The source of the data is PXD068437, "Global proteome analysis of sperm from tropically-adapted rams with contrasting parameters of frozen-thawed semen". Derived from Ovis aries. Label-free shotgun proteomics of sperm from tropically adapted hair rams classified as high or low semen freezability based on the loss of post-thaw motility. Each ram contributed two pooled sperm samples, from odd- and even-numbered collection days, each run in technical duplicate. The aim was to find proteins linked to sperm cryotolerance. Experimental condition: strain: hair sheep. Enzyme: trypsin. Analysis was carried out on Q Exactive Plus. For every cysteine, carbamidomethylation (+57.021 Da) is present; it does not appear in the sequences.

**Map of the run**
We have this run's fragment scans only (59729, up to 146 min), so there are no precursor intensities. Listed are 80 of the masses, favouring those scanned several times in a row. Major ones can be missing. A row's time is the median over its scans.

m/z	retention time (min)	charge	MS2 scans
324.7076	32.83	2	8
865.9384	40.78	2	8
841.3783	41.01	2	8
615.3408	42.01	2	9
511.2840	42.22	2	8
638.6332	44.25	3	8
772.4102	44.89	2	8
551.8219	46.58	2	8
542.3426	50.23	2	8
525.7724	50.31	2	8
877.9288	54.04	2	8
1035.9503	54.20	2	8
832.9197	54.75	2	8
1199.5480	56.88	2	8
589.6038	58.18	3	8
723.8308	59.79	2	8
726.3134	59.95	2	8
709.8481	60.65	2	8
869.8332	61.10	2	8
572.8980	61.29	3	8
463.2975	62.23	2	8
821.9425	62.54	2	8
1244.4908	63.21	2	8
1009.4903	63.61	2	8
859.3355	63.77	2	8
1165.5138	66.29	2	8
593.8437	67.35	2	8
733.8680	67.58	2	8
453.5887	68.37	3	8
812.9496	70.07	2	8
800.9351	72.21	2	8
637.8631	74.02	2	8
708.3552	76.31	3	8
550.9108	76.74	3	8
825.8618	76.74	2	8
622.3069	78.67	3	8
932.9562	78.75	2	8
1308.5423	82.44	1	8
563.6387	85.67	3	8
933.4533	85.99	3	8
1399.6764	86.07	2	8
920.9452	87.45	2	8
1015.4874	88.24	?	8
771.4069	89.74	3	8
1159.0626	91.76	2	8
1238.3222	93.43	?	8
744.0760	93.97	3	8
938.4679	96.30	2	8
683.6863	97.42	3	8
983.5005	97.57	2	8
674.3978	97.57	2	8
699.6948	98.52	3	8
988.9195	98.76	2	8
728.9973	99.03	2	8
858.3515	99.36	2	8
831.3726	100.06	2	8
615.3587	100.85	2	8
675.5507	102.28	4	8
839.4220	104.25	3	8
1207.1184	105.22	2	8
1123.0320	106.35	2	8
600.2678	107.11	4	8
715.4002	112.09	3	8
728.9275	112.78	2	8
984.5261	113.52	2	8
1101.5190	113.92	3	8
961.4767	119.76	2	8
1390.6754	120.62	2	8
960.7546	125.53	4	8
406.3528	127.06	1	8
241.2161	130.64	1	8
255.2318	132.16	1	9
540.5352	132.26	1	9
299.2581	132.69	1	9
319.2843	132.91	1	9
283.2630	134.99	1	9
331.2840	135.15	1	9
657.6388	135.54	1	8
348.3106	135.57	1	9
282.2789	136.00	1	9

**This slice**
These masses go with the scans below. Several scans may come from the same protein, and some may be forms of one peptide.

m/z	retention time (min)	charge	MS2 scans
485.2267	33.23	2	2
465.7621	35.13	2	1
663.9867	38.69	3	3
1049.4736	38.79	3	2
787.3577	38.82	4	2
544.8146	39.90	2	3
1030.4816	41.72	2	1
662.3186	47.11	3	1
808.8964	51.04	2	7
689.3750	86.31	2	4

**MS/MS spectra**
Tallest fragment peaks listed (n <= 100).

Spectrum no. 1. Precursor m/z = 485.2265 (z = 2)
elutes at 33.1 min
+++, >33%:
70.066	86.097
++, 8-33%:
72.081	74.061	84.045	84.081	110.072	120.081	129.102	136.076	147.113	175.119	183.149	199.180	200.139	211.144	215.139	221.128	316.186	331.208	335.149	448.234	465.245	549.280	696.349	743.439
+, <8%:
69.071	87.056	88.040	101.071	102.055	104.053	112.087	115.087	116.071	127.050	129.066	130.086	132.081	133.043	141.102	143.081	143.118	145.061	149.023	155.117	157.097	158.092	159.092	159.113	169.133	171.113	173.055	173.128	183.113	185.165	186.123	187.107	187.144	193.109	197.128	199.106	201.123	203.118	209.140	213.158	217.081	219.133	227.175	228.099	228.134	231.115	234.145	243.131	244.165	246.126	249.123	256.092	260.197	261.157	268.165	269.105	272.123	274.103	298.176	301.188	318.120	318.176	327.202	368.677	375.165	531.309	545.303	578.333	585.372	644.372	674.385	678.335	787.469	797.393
Peptide matches:
* GDTFTLCR (almost certain)
Explained peaks:
74.061 imm T
86.097 imm L/I
88.040 imm D
112.087 imm R-NH3
120.081 imm F
133.043 imm C(cam)
145.061 a2
158.092 y1-NH3
173.055 b2
175.119 y1
256.092 b3-H2O
274.103 b3
318.120 y2-NH3
335.149 y2
448.234 y3
549.280 y4
678.335 y5-H2O
696.349 y5
797.393 y6
Likely also present: NIVVVDGVR, charge 2, m/z 485.79; its peaks: b2 228.134, b3 327.202, y3 331.208, y5 545.303, y6 644.372, y7 743.439

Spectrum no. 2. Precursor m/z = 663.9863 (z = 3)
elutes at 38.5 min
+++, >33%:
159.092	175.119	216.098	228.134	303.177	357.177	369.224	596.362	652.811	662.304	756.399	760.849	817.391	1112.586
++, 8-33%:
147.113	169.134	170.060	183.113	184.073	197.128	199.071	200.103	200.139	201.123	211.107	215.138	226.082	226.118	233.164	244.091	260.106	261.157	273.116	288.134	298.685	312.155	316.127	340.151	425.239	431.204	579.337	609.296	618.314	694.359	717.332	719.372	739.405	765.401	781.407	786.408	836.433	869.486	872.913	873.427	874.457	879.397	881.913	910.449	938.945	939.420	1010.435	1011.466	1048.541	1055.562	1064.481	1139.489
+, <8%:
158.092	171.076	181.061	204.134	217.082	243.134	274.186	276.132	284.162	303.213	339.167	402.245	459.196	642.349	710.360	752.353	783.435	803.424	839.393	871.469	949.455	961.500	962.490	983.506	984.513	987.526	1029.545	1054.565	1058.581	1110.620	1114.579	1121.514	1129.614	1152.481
Peptide matches:
* LNELSESGCFAADARPPR (almost certain)
Explained peaks:
158.092 y1-NH3
175.119 y1
200.139 a2
211.107 b2-NH3
228.134 b2
298.685 y5 2+
339.167 b3-H2O
340.151 b3-NH3
357.177 b3
369.224 y3
579.337 y5-NH3
596.362 y5
609.296 y11 2+
652.811 y12 2+
694.359 y6-NH3
717.332 y13 2+
760.849 y14 2+
765.401 y7-NH3
817.391 y15 2+
836.433 y8-NH3
872.913 y16-H2O 2+
881.913 y16 2+
983.506 y9-NH3
984.513 y9-NH3 isotope

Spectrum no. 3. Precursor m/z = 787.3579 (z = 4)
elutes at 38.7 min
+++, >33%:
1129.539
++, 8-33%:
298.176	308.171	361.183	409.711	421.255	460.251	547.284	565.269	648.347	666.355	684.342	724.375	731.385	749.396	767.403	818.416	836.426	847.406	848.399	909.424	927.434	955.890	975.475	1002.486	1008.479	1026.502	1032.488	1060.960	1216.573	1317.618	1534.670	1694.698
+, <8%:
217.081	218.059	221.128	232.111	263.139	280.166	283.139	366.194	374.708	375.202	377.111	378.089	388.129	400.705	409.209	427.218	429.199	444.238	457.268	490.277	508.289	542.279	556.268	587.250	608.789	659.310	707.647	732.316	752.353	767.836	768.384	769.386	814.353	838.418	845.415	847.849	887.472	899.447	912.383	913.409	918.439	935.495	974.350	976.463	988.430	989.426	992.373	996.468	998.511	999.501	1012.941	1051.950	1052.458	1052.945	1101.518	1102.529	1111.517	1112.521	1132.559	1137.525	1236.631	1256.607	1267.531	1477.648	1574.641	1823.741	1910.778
Peptide matches:
* GHILSGTTCVPLSECGCTSPGGAYHSVGER (almost certain)
Explained peaks:
217.081 int(SE)
218.059 int(CG)
280.166 int(PLS-H2O)
283.139 y7 3+
298.176 int(PLS)
308.171 b3
361.183 y3
375.202 b8-H2O 2+
377.111 int(SEC)
378.089 int(CGC)
421.255 b4
427.218 int(PLSE)
460.251 y4
490.277 b5-H2O
508.289 b5
547.284 y5
556.268 y11-H2O 2+
565.269 y11 2+
587.250 int(PLSEC)
608.789 y12 2+
648.347 b7-H2O
659.310 y13 2+
666.355 b7
684.342 y6
707.647 y20 3+
749.396 b8-H2O
767.403 b8
767.836 y15 2+
847.406 y7
847.849 y16 2+
909.424 b9-H2O
912.383 y17 2+
918.439 y8
927.434 b9
955.890 y18 2+
998.511 a10
1026.502 b10
1032.488 y10
1051.950 y20-H2O 2+
1052.458 y20-H2O 2+ isotope
1060.960 y20 2+
1111.517 y11-H2O
1112.521 y11-NH3
1129.539 y11
1216.573 y12
1236.631 b12
1317.618 y13
1477.648 y14
1534.670 y15
1694.698 y16
1823.741 y17
1910.778 y18

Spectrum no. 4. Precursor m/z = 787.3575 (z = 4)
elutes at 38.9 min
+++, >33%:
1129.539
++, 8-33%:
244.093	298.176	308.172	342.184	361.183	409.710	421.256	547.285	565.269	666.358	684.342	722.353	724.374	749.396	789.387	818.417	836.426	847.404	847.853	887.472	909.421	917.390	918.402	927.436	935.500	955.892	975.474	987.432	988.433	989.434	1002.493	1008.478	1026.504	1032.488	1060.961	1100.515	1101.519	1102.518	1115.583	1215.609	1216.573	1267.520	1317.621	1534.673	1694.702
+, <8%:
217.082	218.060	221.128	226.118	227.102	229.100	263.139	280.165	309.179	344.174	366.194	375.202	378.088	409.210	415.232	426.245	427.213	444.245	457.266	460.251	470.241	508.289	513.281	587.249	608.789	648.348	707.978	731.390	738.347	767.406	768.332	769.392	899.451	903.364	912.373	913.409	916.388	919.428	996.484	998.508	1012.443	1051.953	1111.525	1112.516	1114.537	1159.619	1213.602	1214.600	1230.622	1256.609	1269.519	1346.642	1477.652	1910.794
Same precursor as scan 3 and at about the same time. Shared peaks include that scan's y13, y14, y15, y16, y16 2+, y17 2+, y18 2+ and y20 2+.
Peptide matches:
* GHILSGTTCVPLSECGCTSPGGAYHSVGER (almost certain)
Explained peaks:
217.082 int(SE)
218.060 int(CG)
280.165 int(PLS-H2O)
298.176 int(PLS)
308.172 b3
361.183 y3
375.202 b8-H2O 2+
378.088 int(CGC)
421.256 b4
460.251 y4
470.241 int(CVPL)
508.289 b5
547.285 y5
565.269 y11 2+
587.249 int(PLSEC)
608.789 y12 2+
648.348 b7-H2O
666.358 b7
684.342 y6
749.396 b8-H2O
767.406 b8
847.404 y7
847.853 y16 2+
903.364 y17-H2O 2+
909.421 b9-H2O
912.373 y17 2+
927.436 b9
955.892 y18 2+
975.474 y9
998.508 a10
1012.443 y19 2+
1026.504 b10
1032.488 y10
1051.953 y20-H2O 2+
1060.961 y20 2+
1111.525 y11-H2O
1112.516 y11-NH3
1129.539 y11
1216.573 y12
1317.621 y13
1477.652 y14
1534.673 y15
1694.702 y16

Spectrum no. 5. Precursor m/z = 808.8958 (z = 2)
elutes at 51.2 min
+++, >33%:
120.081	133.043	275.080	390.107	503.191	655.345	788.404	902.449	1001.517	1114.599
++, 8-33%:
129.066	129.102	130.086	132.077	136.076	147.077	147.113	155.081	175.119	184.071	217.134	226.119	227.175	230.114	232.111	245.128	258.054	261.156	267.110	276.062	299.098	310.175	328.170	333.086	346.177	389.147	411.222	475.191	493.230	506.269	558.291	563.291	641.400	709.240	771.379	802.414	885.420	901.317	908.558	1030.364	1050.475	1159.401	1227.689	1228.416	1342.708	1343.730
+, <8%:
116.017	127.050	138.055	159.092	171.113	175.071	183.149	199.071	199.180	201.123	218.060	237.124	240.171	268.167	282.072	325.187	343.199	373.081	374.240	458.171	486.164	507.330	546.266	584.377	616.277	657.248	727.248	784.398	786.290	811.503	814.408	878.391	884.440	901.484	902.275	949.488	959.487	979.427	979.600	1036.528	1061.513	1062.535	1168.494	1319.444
Peptide matches:
* NCDILVNPQGPFSR (almost certain)
Explained peaks:
120.081 imm F
133.043 imm C(cam)
155.081 int(GP)
175.119 y1
199.180 int(IL-CO)
217.134 int(PF-CO)
226.119 int(PQ)
227.175 int(IL)
245.128 int(PF)
258.054 b2-NH3
275.080 b2
373.081 b3-NH3
389.147 int(CDI)
390.107 b3
486.164 b4-NH3
503.191 b4
506.269 y4
546.266 y5-NH3
563.291 y5
616.277 b5
771.379 y7-NH3
788.404 y7
884.440 y8-H2O
885.420 y8-NH3
902.449 y8
1001.517 y9
1114.599 y10
1227.689 y11
1342.708 y12

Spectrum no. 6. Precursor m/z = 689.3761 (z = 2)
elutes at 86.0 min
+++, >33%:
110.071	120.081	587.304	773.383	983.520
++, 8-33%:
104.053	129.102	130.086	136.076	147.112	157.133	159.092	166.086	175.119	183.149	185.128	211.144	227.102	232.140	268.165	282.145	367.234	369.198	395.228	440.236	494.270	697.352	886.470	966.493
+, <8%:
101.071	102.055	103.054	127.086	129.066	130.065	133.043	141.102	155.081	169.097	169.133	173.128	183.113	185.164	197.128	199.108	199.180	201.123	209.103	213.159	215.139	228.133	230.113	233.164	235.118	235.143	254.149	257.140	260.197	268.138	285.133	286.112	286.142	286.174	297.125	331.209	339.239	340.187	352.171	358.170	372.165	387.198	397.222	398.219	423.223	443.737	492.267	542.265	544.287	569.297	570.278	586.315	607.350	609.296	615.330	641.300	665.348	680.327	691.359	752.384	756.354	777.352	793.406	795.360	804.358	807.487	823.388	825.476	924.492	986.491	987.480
Peptide matches:
* [Gln->pyro-Glu]-QVALPLWFAHGR (almost certain)
Explained peaks:
101.071 imm Q
110.071 imm H
120.081 imm F
157.133 int(AL-CO)
159.092 imm W
175.119 y1
183.113 a2
183.149 int(LP-CO)
185.128 int(AL)
209.103 int(AH)
211.144 int(LP)
232.140 y2
254.149 a3
282.145 b3
352.171 y3-NH3
367.234 a4
369.198 y3
387.198 y6 2+
395.228 b4
397.222 int(PLW)
440.236 y4
443.737 y7 2+
492.267 y8 2+
544.287 int(PLWF)
570.278 y5-NH3
587.304 y5
615.330 int(PLWFA)
752.384 int(PLWFAH)
756.354 y6-NH3
773.383 y6
886.470 y7
966.493 y8-NH3
983.520 y8

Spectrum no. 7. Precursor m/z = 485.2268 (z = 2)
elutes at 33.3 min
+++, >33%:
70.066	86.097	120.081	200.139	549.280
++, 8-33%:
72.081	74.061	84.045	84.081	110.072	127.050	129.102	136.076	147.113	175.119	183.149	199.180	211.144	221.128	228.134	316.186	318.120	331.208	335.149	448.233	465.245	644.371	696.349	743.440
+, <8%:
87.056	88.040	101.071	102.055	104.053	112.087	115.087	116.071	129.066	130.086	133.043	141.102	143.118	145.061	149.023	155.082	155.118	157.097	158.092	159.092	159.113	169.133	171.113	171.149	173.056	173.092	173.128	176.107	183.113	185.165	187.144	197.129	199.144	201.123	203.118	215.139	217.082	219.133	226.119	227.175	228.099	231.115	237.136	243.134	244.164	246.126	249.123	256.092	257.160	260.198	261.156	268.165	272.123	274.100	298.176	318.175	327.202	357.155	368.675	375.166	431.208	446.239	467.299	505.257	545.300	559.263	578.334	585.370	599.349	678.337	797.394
The same precursor as scan 1 and at about the same time. Recurring here: that scan's b2, b3, y1, y2, y3, y4, y5 and y6.
Peptide matches:
* GDTFTLCR (almost certain)
Explained peaks:
74.061 imm T
86.097 imm L/I
88.040 imm D
112.087 imm R-NH3
120.081 imm F
133.043 imm C(cam)
145.061 a2
158.092 y1-NH3
173.056 b2
175.119 y1
256.092 b3-H2O
274.100 b3
318.120 y2-NH3
335.149 y2
375.166 int(TLC)
431.208 y3-NH3
448.233 y3
549.280 y4
678.337 y5-H2O
696.349 y5
797.394 y6
Likely also present: NIVVVDGVR, charge 2, m/z 485.79; its peaks: b2 228.134, b3 327.202, y3 331.208, y5 545.300, y6 644.371, y7 743.440

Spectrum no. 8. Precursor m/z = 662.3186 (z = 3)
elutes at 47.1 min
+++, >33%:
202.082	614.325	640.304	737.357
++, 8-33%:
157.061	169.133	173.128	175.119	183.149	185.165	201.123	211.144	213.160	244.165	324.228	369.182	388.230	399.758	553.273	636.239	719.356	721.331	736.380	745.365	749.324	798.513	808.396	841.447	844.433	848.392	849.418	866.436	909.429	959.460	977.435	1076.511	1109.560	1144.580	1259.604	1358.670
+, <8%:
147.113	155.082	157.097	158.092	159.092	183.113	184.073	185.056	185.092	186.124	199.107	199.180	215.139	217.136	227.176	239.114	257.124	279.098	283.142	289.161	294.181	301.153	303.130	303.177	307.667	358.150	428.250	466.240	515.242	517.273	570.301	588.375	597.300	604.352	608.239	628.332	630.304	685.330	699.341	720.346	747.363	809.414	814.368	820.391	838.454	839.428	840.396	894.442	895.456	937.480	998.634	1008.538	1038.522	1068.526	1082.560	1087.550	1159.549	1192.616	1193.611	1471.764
Peptide matches:
* YDGYHLVEVTAPSSYAGR (almost certain)
Explained peaks:
158.092 y1-NH3
175.119 y1
279.098 b2
303.177 y3
358.150 int(GYH)
369.182 y7 2+
466.240 y4
553.273 y5
636.239 b5
640.304 y6
721.331 a6
737.357 y7
749.324 b6
808.396 y8
848.392 b7
977.435 b8
1076.511 b9
1159.549 b10-H2O
Likely also present: SNTPILVDGKDVMPEVNR, charge 3, m/z 662.01; its peaks: b2 202.082, y2 289.161, b3 303.130, y3 388.230, y4 517.273, y5 614.325, y6 745.365, y7 844.433, y8 959.460, y9 1087.550, y10 1144.580, y11 1259.604, y12 1358.670, y13 1471.764

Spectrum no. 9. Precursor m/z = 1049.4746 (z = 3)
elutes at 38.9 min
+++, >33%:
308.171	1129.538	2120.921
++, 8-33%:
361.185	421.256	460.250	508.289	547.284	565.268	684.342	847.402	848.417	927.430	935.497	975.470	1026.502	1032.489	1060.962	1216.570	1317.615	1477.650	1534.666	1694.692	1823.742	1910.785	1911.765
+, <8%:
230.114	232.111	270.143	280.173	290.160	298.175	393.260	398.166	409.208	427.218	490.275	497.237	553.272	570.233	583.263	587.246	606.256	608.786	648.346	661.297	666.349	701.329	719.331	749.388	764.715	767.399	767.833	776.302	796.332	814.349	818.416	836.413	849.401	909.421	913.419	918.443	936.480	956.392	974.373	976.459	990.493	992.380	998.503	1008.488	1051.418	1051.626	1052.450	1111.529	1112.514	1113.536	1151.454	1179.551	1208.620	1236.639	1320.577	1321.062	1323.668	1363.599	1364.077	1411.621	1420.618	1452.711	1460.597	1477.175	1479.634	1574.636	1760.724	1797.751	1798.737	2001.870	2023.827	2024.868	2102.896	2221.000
The same neutral mass as scan 3, in a different charge state and at about the same time. The peaks in common include that scan's y13, y14, y15, y15 2+, y16, y17, y18 and y20 2+.
Peptide matches:
* GHILSGTTCVPLSECGCTSPGGAYHSVGER (almost certain)
Explained peaks:
280.173 a3
290.160 b3-H2O
298.175 int(PLS)
308.171 b3
361.185 y3
393.260 a4
421.256 b4
427.218 int(PLSE)
460.250 y4
490.275 b5-H2O
508.289 b5
547.284 y5
553.272 b11-H2O 2+
565.268 y11 2+
583.263 int(PGGAYH)
587.246 int(PLSEC)
608.786 y12 2+
648.346 b7-H2O
666.349 b7
684.342 y6
749.388 b8-H2O
767.399 b8
767.833 y15 2+
847.402 y7
909.421 b9-H2O
918.443 y8
927.430 b9
975.470 y9
998.503 a10
1008.488 b10-H2O
1026.502 b10
1032.489 y10
1052.450 y20-NH3 2+
1060.962 y20 2+
1111.529 y11-H2O
1112.514 y11-NH3
1129.538 y11
1216.570 y12
1236.639 b12
1317.615 y13
1323.668 b13
1363.599 y26 2+
1411.621 y27-NH3 2+
1452.711 b14
1460.597 y14-NH3
1477.650 y14
1534.666 y15
1694.692 y16
1823.742 y17
1910.785 y18
2023.827 y19
2102.896 y20-H2O
2120.921 y20

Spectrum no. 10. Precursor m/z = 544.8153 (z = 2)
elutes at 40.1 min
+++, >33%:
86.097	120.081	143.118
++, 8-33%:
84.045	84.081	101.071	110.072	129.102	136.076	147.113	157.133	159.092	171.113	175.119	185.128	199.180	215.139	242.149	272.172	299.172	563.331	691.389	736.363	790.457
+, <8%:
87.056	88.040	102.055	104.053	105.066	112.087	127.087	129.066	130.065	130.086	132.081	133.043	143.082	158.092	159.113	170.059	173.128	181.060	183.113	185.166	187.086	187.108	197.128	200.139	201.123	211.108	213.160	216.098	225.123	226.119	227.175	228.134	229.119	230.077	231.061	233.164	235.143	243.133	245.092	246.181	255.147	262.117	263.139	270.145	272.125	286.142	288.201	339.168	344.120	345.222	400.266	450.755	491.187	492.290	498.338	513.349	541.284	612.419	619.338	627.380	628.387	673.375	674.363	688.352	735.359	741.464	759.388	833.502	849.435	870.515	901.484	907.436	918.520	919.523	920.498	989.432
Peptide matches:
* AVQVQAFGIR (almost certain)
Explained peaks:
84.045 imm Q-NH3
86.097 imm L/I
101.071 imm Q
112.087 imm R-NH3
120.081 imm F
143.118 a2
158.092 y1-NH3
171.113 b2
175.119 y1
200.139 int(VQ-CO)
228.134 int(VQ)
288.201 y2
299.172 b3
345.222 y3
492.290 y4
563.331 y5
674.363 y6-NH3
691.389 y6
790.457 y7
901.484 y8-NH3
918.520 y8
919.523 y8 isotope

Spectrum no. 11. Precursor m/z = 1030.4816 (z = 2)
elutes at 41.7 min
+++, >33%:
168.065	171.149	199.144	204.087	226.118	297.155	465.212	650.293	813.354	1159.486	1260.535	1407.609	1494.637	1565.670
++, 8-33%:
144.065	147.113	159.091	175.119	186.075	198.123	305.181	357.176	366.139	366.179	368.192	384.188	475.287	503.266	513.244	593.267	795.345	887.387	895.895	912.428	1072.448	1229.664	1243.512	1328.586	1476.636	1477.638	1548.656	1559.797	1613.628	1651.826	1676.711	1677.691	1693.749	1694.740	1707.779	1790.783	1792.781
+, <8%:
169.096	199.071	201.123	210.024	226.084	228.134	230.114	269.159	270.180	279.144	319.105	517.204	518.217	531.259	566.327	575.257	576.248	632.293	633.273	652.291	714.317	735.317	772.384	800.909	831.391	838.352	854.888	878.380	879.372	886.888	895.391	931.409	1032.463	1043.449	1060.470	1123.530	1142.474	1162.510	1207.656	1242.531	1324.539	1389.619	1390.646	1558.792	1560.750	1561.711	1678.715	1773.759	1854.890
Peptide matches:
* VVAPQASFTSCVYGQCGTK (almost certain)
Explained peaks:
147.113 y1
169.096 int(AP)
171.149 a2
198.123 int(PQ-CO)
199.144 b2
226.118 int(PQ)
270.180 b3
297.155 int(APQ)
305.181 y3
319.105 int(CGT)
368.192 int(APQA)
384.188 int(PQAS)
465.212 y4
531.259 int(PQASF)
566.327 b6
575.257 y5-H2O
576.248 y5-NH3
593.267 y5
650.293 y6
795.345 y7-H2O
813.354 y7
886.888 y16-H2O 2+
887.387 y16-NH3 2+
895.391 y8-NH3
895.895 y16 2+
912.428 y8
931.409 y17 2+
1072.448 y9
1159.486 y10
1242.531 y11-H2O
1243.512 y11-NH3
1260.535 y11
1407.609 y12
1476.636 y13-H2O
1477.638 y13-H2O isotope
1494.637 y13
1548.656 y14-NH3
1565.670 y14
1676.711 y15-NH3
1773.759 y16-NH3
1790.783 y16

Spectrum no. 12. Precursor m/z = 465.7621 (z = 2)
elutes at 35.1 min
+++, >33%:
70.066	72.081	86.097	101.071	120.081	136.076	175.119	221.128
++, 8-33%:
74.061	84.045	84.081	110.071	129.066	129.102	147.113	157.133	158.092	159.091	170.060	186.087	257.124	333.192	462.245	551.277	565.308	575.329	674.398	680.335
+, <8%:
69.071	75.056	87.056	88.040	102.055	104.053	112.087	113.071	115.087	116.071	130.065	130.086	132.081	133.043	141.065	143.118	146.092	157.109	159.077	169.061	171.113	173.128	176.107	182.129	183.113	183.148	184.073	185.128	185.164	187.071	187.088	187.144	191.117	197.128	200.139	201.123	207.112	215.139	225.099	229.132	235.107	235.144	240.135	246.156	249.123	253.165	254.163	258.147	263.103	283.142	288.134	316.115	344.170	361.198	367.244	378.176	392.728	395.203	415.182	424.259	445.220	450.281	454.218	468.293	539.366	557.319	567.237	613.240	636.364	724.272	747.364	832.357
Peptide matches:
* AGQVLTWR (almost certain)
Explained peaks:
72.081 imm V
74.061 imm T
84.045 imm Q-NH3
86.097 imm L/I
101.071 a2
112.087 imm R-NH3
129.066 b2
157.109 y1-H2O
158.092 y1-NH3
159.091 imm W
175.119 y1
229.132 a3
257.124 b3
344.170 y2-NH3
361.198 y2
392.728 y6-H2O 2+
445.220 y3-NH3
462.245 y3
557.319 y4-H2O
575.329 y4
674.398 y5

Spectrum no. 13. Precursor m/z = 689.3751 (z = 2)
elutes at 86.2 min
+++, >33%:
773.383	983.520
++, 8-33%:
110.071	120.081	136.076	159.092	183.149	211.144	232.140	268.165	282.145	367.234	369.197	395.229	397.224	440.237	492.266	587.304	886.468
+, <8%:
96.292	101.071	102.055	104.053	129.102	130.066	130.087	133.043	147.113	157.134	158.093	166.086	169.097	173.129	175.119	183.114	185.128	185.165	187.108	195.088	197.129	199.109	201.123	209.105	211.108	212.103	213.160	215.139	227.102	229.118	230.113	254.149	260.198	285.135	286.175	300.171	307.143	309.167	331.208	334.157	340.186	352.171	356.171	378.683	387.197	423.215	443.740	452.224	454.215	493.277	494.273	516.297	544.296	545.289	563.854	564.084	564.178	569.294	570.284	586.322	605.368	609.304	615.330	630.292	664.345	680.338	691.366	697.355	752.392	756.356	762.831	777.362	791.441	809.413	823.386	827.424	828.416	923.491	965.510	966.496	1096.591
Same precursor as scan 6 and at about the same time. The peaks in common include that scan's y4, y5, y6, y6 2+, y7, y7 2+, y8 and y8 2+.
Peptide matches:
* [Gln->pyro-Glu]-QVALPLWFAHGR (almost certain)
Explained peaks:
101.071 imm Q
110.071 imm H
120.081 imm F
157.134 int(AL-CO)
158.093 y1-NH3
159.092 imm W
175.119 y1
183.114 a2
183.149 int(LP-CO)
185.128 int(AL)
195.088 int(HG)
209.105 int(AH)
211.108 b2
211.144 int(LP)
232.140 y2
254.149 a3
282.145 b3
300.171 int(LW)
334.157 int(WF)
352.171 y3-NH3
356.171 int(FAH)
367.234 a4
369.197 y3
378.683 y6-NH3 2+
387.197 y6 2+
395.229 b4
397.224 int(PLW)
440.237 y4
443.740 y7 2+
492.266 y8 2+
544.296 int(PLWF)
570.284 y5-NH3
587.304 y5
605.368 b6
615.330 int(PLWFA)
752.392 int(PLWFAH)
756.356 y6-NH3
773.383 y6
791.441 b7
886.468 y7
966.496 y8-NH3
983.520 y8

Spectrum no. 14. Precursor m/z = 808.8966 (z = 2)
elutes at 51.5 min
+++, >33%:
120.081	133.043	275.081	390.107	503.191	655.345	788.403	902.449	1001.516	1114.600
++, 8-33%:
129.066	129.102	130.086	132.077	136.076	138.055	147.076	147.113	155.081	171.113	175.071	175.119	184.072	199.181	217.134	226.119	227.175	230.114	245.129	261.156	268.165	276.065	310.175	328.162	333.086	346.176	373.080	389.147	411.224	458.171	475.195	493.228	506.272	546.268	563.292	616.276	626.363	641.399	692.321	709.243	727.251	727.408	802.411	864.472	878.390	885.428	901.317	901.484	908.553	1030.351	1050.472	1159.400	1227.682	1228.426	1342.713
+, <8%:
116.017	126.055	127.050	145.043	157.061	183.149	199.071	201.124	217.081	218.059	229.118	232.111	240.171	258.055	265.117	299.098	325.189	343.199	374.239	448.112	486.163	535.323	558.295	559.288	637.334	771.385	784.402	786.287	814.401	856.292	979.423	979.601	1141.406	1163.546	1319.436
The same precursor as scan 5 and at about the same time. Recurring here: scan 5's y4, y5, y7, y8, y9, y10, y11 and y12.
Peptide matches:
* NCDILVNPQGPFSR (almost certain)
Explained peaks:
120.081 imm F
133.043 imm C(cam)
155.081 int(GP)
175.119 y1
199.181 int(IL-CO)
201.124 int(DI-CO)
217.134 int(PF-CO)
226.119 int(PQ)
227.175 int(IL)
229.118 int(DI)
245.129 int(PF)
258.055 b2-NH3
275.081 b2
276.065 int(CD)
373.080 b3-NH3
389.147 int(CDI)
390.107 b3
475.195 a4
486.163 b4-NH3
503.191 b4
506.272 y4
546.268 y5-NH3
563.292 y5
616.276 b5
771.385 y7-NH3
788.403 y7
885.428 y8-NH3
902.449 y8
1001.516 y9
1114.600 y10
1227.682 y11
1342.713 y12

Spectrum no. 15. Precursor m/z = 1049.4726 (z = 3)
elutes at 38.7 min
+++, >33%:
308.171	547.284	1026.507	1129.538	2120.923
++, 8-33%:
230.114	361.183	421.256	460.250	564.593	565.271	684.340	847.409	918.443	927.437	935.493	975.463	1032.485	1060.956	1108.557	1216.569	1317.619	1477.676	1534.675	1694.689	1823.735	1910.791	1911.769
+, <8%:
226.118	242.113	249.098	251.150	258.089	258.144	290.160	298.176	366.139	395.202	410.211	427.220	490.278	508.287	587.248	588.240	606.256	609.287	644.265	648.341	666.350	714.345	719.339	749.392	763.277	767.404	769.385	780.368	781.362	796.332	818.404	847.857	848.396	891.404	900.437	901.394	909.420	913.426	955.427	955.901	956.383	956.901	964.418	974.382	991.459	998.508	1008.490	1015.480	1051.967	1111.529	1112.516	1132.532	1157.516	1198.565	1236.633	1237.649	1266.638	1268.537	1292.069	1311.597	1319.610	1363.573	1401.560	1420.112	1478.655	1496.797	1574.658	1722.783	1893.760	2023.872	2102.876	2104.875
Same neutral mass as scan 4, in a different charge state and at about the same time. Recurring here: that scan's y12, y13, y14, y15, y16, y16 2+, y18 2+ and y20 2+.
Peptide matches:
* GHILSGTTCVPLSECGCTSPGGAYHSVGER (almost certain)
Explained peaks:
242.113 int(SPG)
251.150 int(HI)
258.144 int(LSG)
290.160 b3-H2O
298.176 int(PLS)
308.171 b3
361.183 y3
421.256 b4
427.220 int(PLSE)
460.250 y4
490.278 b5-H2O
508.287 b5
547.284 y5
565.271 y11 2+
587.248 int(PLSEC)
648.341 b7-H2O
666.350 b7
684.340 y6
749.392 b8-H2O
767.404 b8
847.409 y7
847.857 y16 2+
900.437 y8-H2O
909.420 b9-H2O
918.443 y8
927.437 b9
955.901 y18 2+
975.463 y9
998.508 a10
1008.490 b10-H2O
1026.507 b10
1032.485 y10
1051.967 y20-H2O 2+
1060.956 y20 2+
1111.529 y11-H2O
1112.516 y11-NH3
1129.538 y11
1198.565 y12-H2O
1216.569 y12
1236.633 b12
1317.619 y13
1363.573 y26 2+
1420.112 y27 2+
1477.676 y14
1534.675 y15
1694.689 y16
1823.735 y17
1893.760 y18-NH3
1910.791 y18
2023.872 y19
2102.876 y20-H2O
2120.923 y20

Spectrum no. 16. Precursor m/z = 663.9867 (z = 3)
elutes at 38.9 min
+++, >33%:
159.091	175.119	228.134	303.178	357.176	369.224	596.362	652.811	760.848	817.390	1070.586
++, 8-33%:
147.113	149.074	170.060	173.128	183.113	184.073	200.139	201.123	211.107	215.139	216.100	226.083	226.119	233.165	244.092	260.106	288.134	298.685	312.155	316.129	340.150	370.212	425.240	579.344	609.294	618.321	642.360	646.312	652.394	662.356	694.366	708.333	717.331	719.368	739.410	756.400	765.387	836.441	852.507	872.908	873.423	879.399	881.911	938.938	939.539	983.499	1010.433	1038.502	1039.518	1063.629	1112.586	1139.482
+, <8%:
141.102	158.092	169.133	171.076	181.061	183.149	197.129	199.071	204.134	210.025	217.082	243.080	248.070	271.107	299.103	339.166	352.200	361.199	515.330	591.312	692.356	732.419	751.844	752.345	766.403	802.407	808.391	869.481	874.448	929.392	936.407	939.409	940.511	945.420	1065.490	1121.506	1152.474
Same precursor as scan 2 and at about the same time. Recurring here: that scan's y5, y5 2+, y11 2+, y12 2+, y13 2+, y14 2+, y15 2+ and y16 2+.
Peptide matches:
* LNELSESGCFAADARPPR (almost certain)
Explained peaks:
158.092 y1-NH3
173.128 int(LS-CO)
175.119 y1
183.113 int(LS-H2O)
199.071 int(SE-H2O)
200.139 a2
201.123 int(LS)
211.107 b2-NH3
217.082 int(SE)
226.083 int(NE-H2O)
228.134 b2
244.092 int(NE)
298.685 y5 2+
339.166 b3-H2O
340.150 b3-NH3
352.200 y3-NH3
357.176 b3
369.224 y3
596.362 y5
609.294 y11 2+
652.811 y12 2+
694.366 y6-NH3
708.333 y13-H2O 2+
717.331 y13 2+
751.844 y14-H2O 2+
752.345 y14-H2O 2+ isotope
760.848 y14 2+
808.391 y15-H2O 2+
817.390 y15 2+
836.441 y8-NH3
872.908 y16-H2O 2+
881.911 y16 2+
938.938 y17 2+
983.499 y9-NH3

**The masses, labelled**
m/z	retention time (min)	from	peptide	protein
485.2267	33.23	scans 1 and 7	GDTFTLCR	ZAN
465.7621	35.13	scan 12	AGQVLTWR	ZAN
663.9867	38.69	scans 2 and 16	LNELSESGCFAADARPPR	ZAN
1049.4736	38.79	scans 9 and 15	GHILSGTTCVPLSECGCTSPGGAYHSVGER	ZAN
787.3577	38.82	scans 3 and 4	GHILSGTTCVPLSECGCTSPGGAYHSVGER	ZAN
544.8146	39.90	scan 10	AVQVQAFGIR	ZAN
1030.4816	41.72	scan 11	VVAPQASFTSCVYGQCGTK	ZAN
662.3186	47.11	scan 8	YDGYHLVEVTAPSSYAGR	ZAN
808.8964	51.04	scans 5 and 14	NCDILVNPQGPFSR	ZAN
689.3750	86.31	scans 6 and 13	[Gln->pyro-Glu]-QVALPLWFAHGR	ZAN

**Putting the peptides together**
- Scans 1, 2, 3, 4, 5, 6, 7, 8, 9, 10, 11, 12, 13, 14, 15 and 16: 9 peptides of Zonadhesin (ZAN, A0AC11E957). These scans cover residues 1696-1705, 1720-1731, 1753-1770, 1806-1823, 1836-1849, 1853-1879, 1891-1898 and 1948-1977 of its 2929 residues.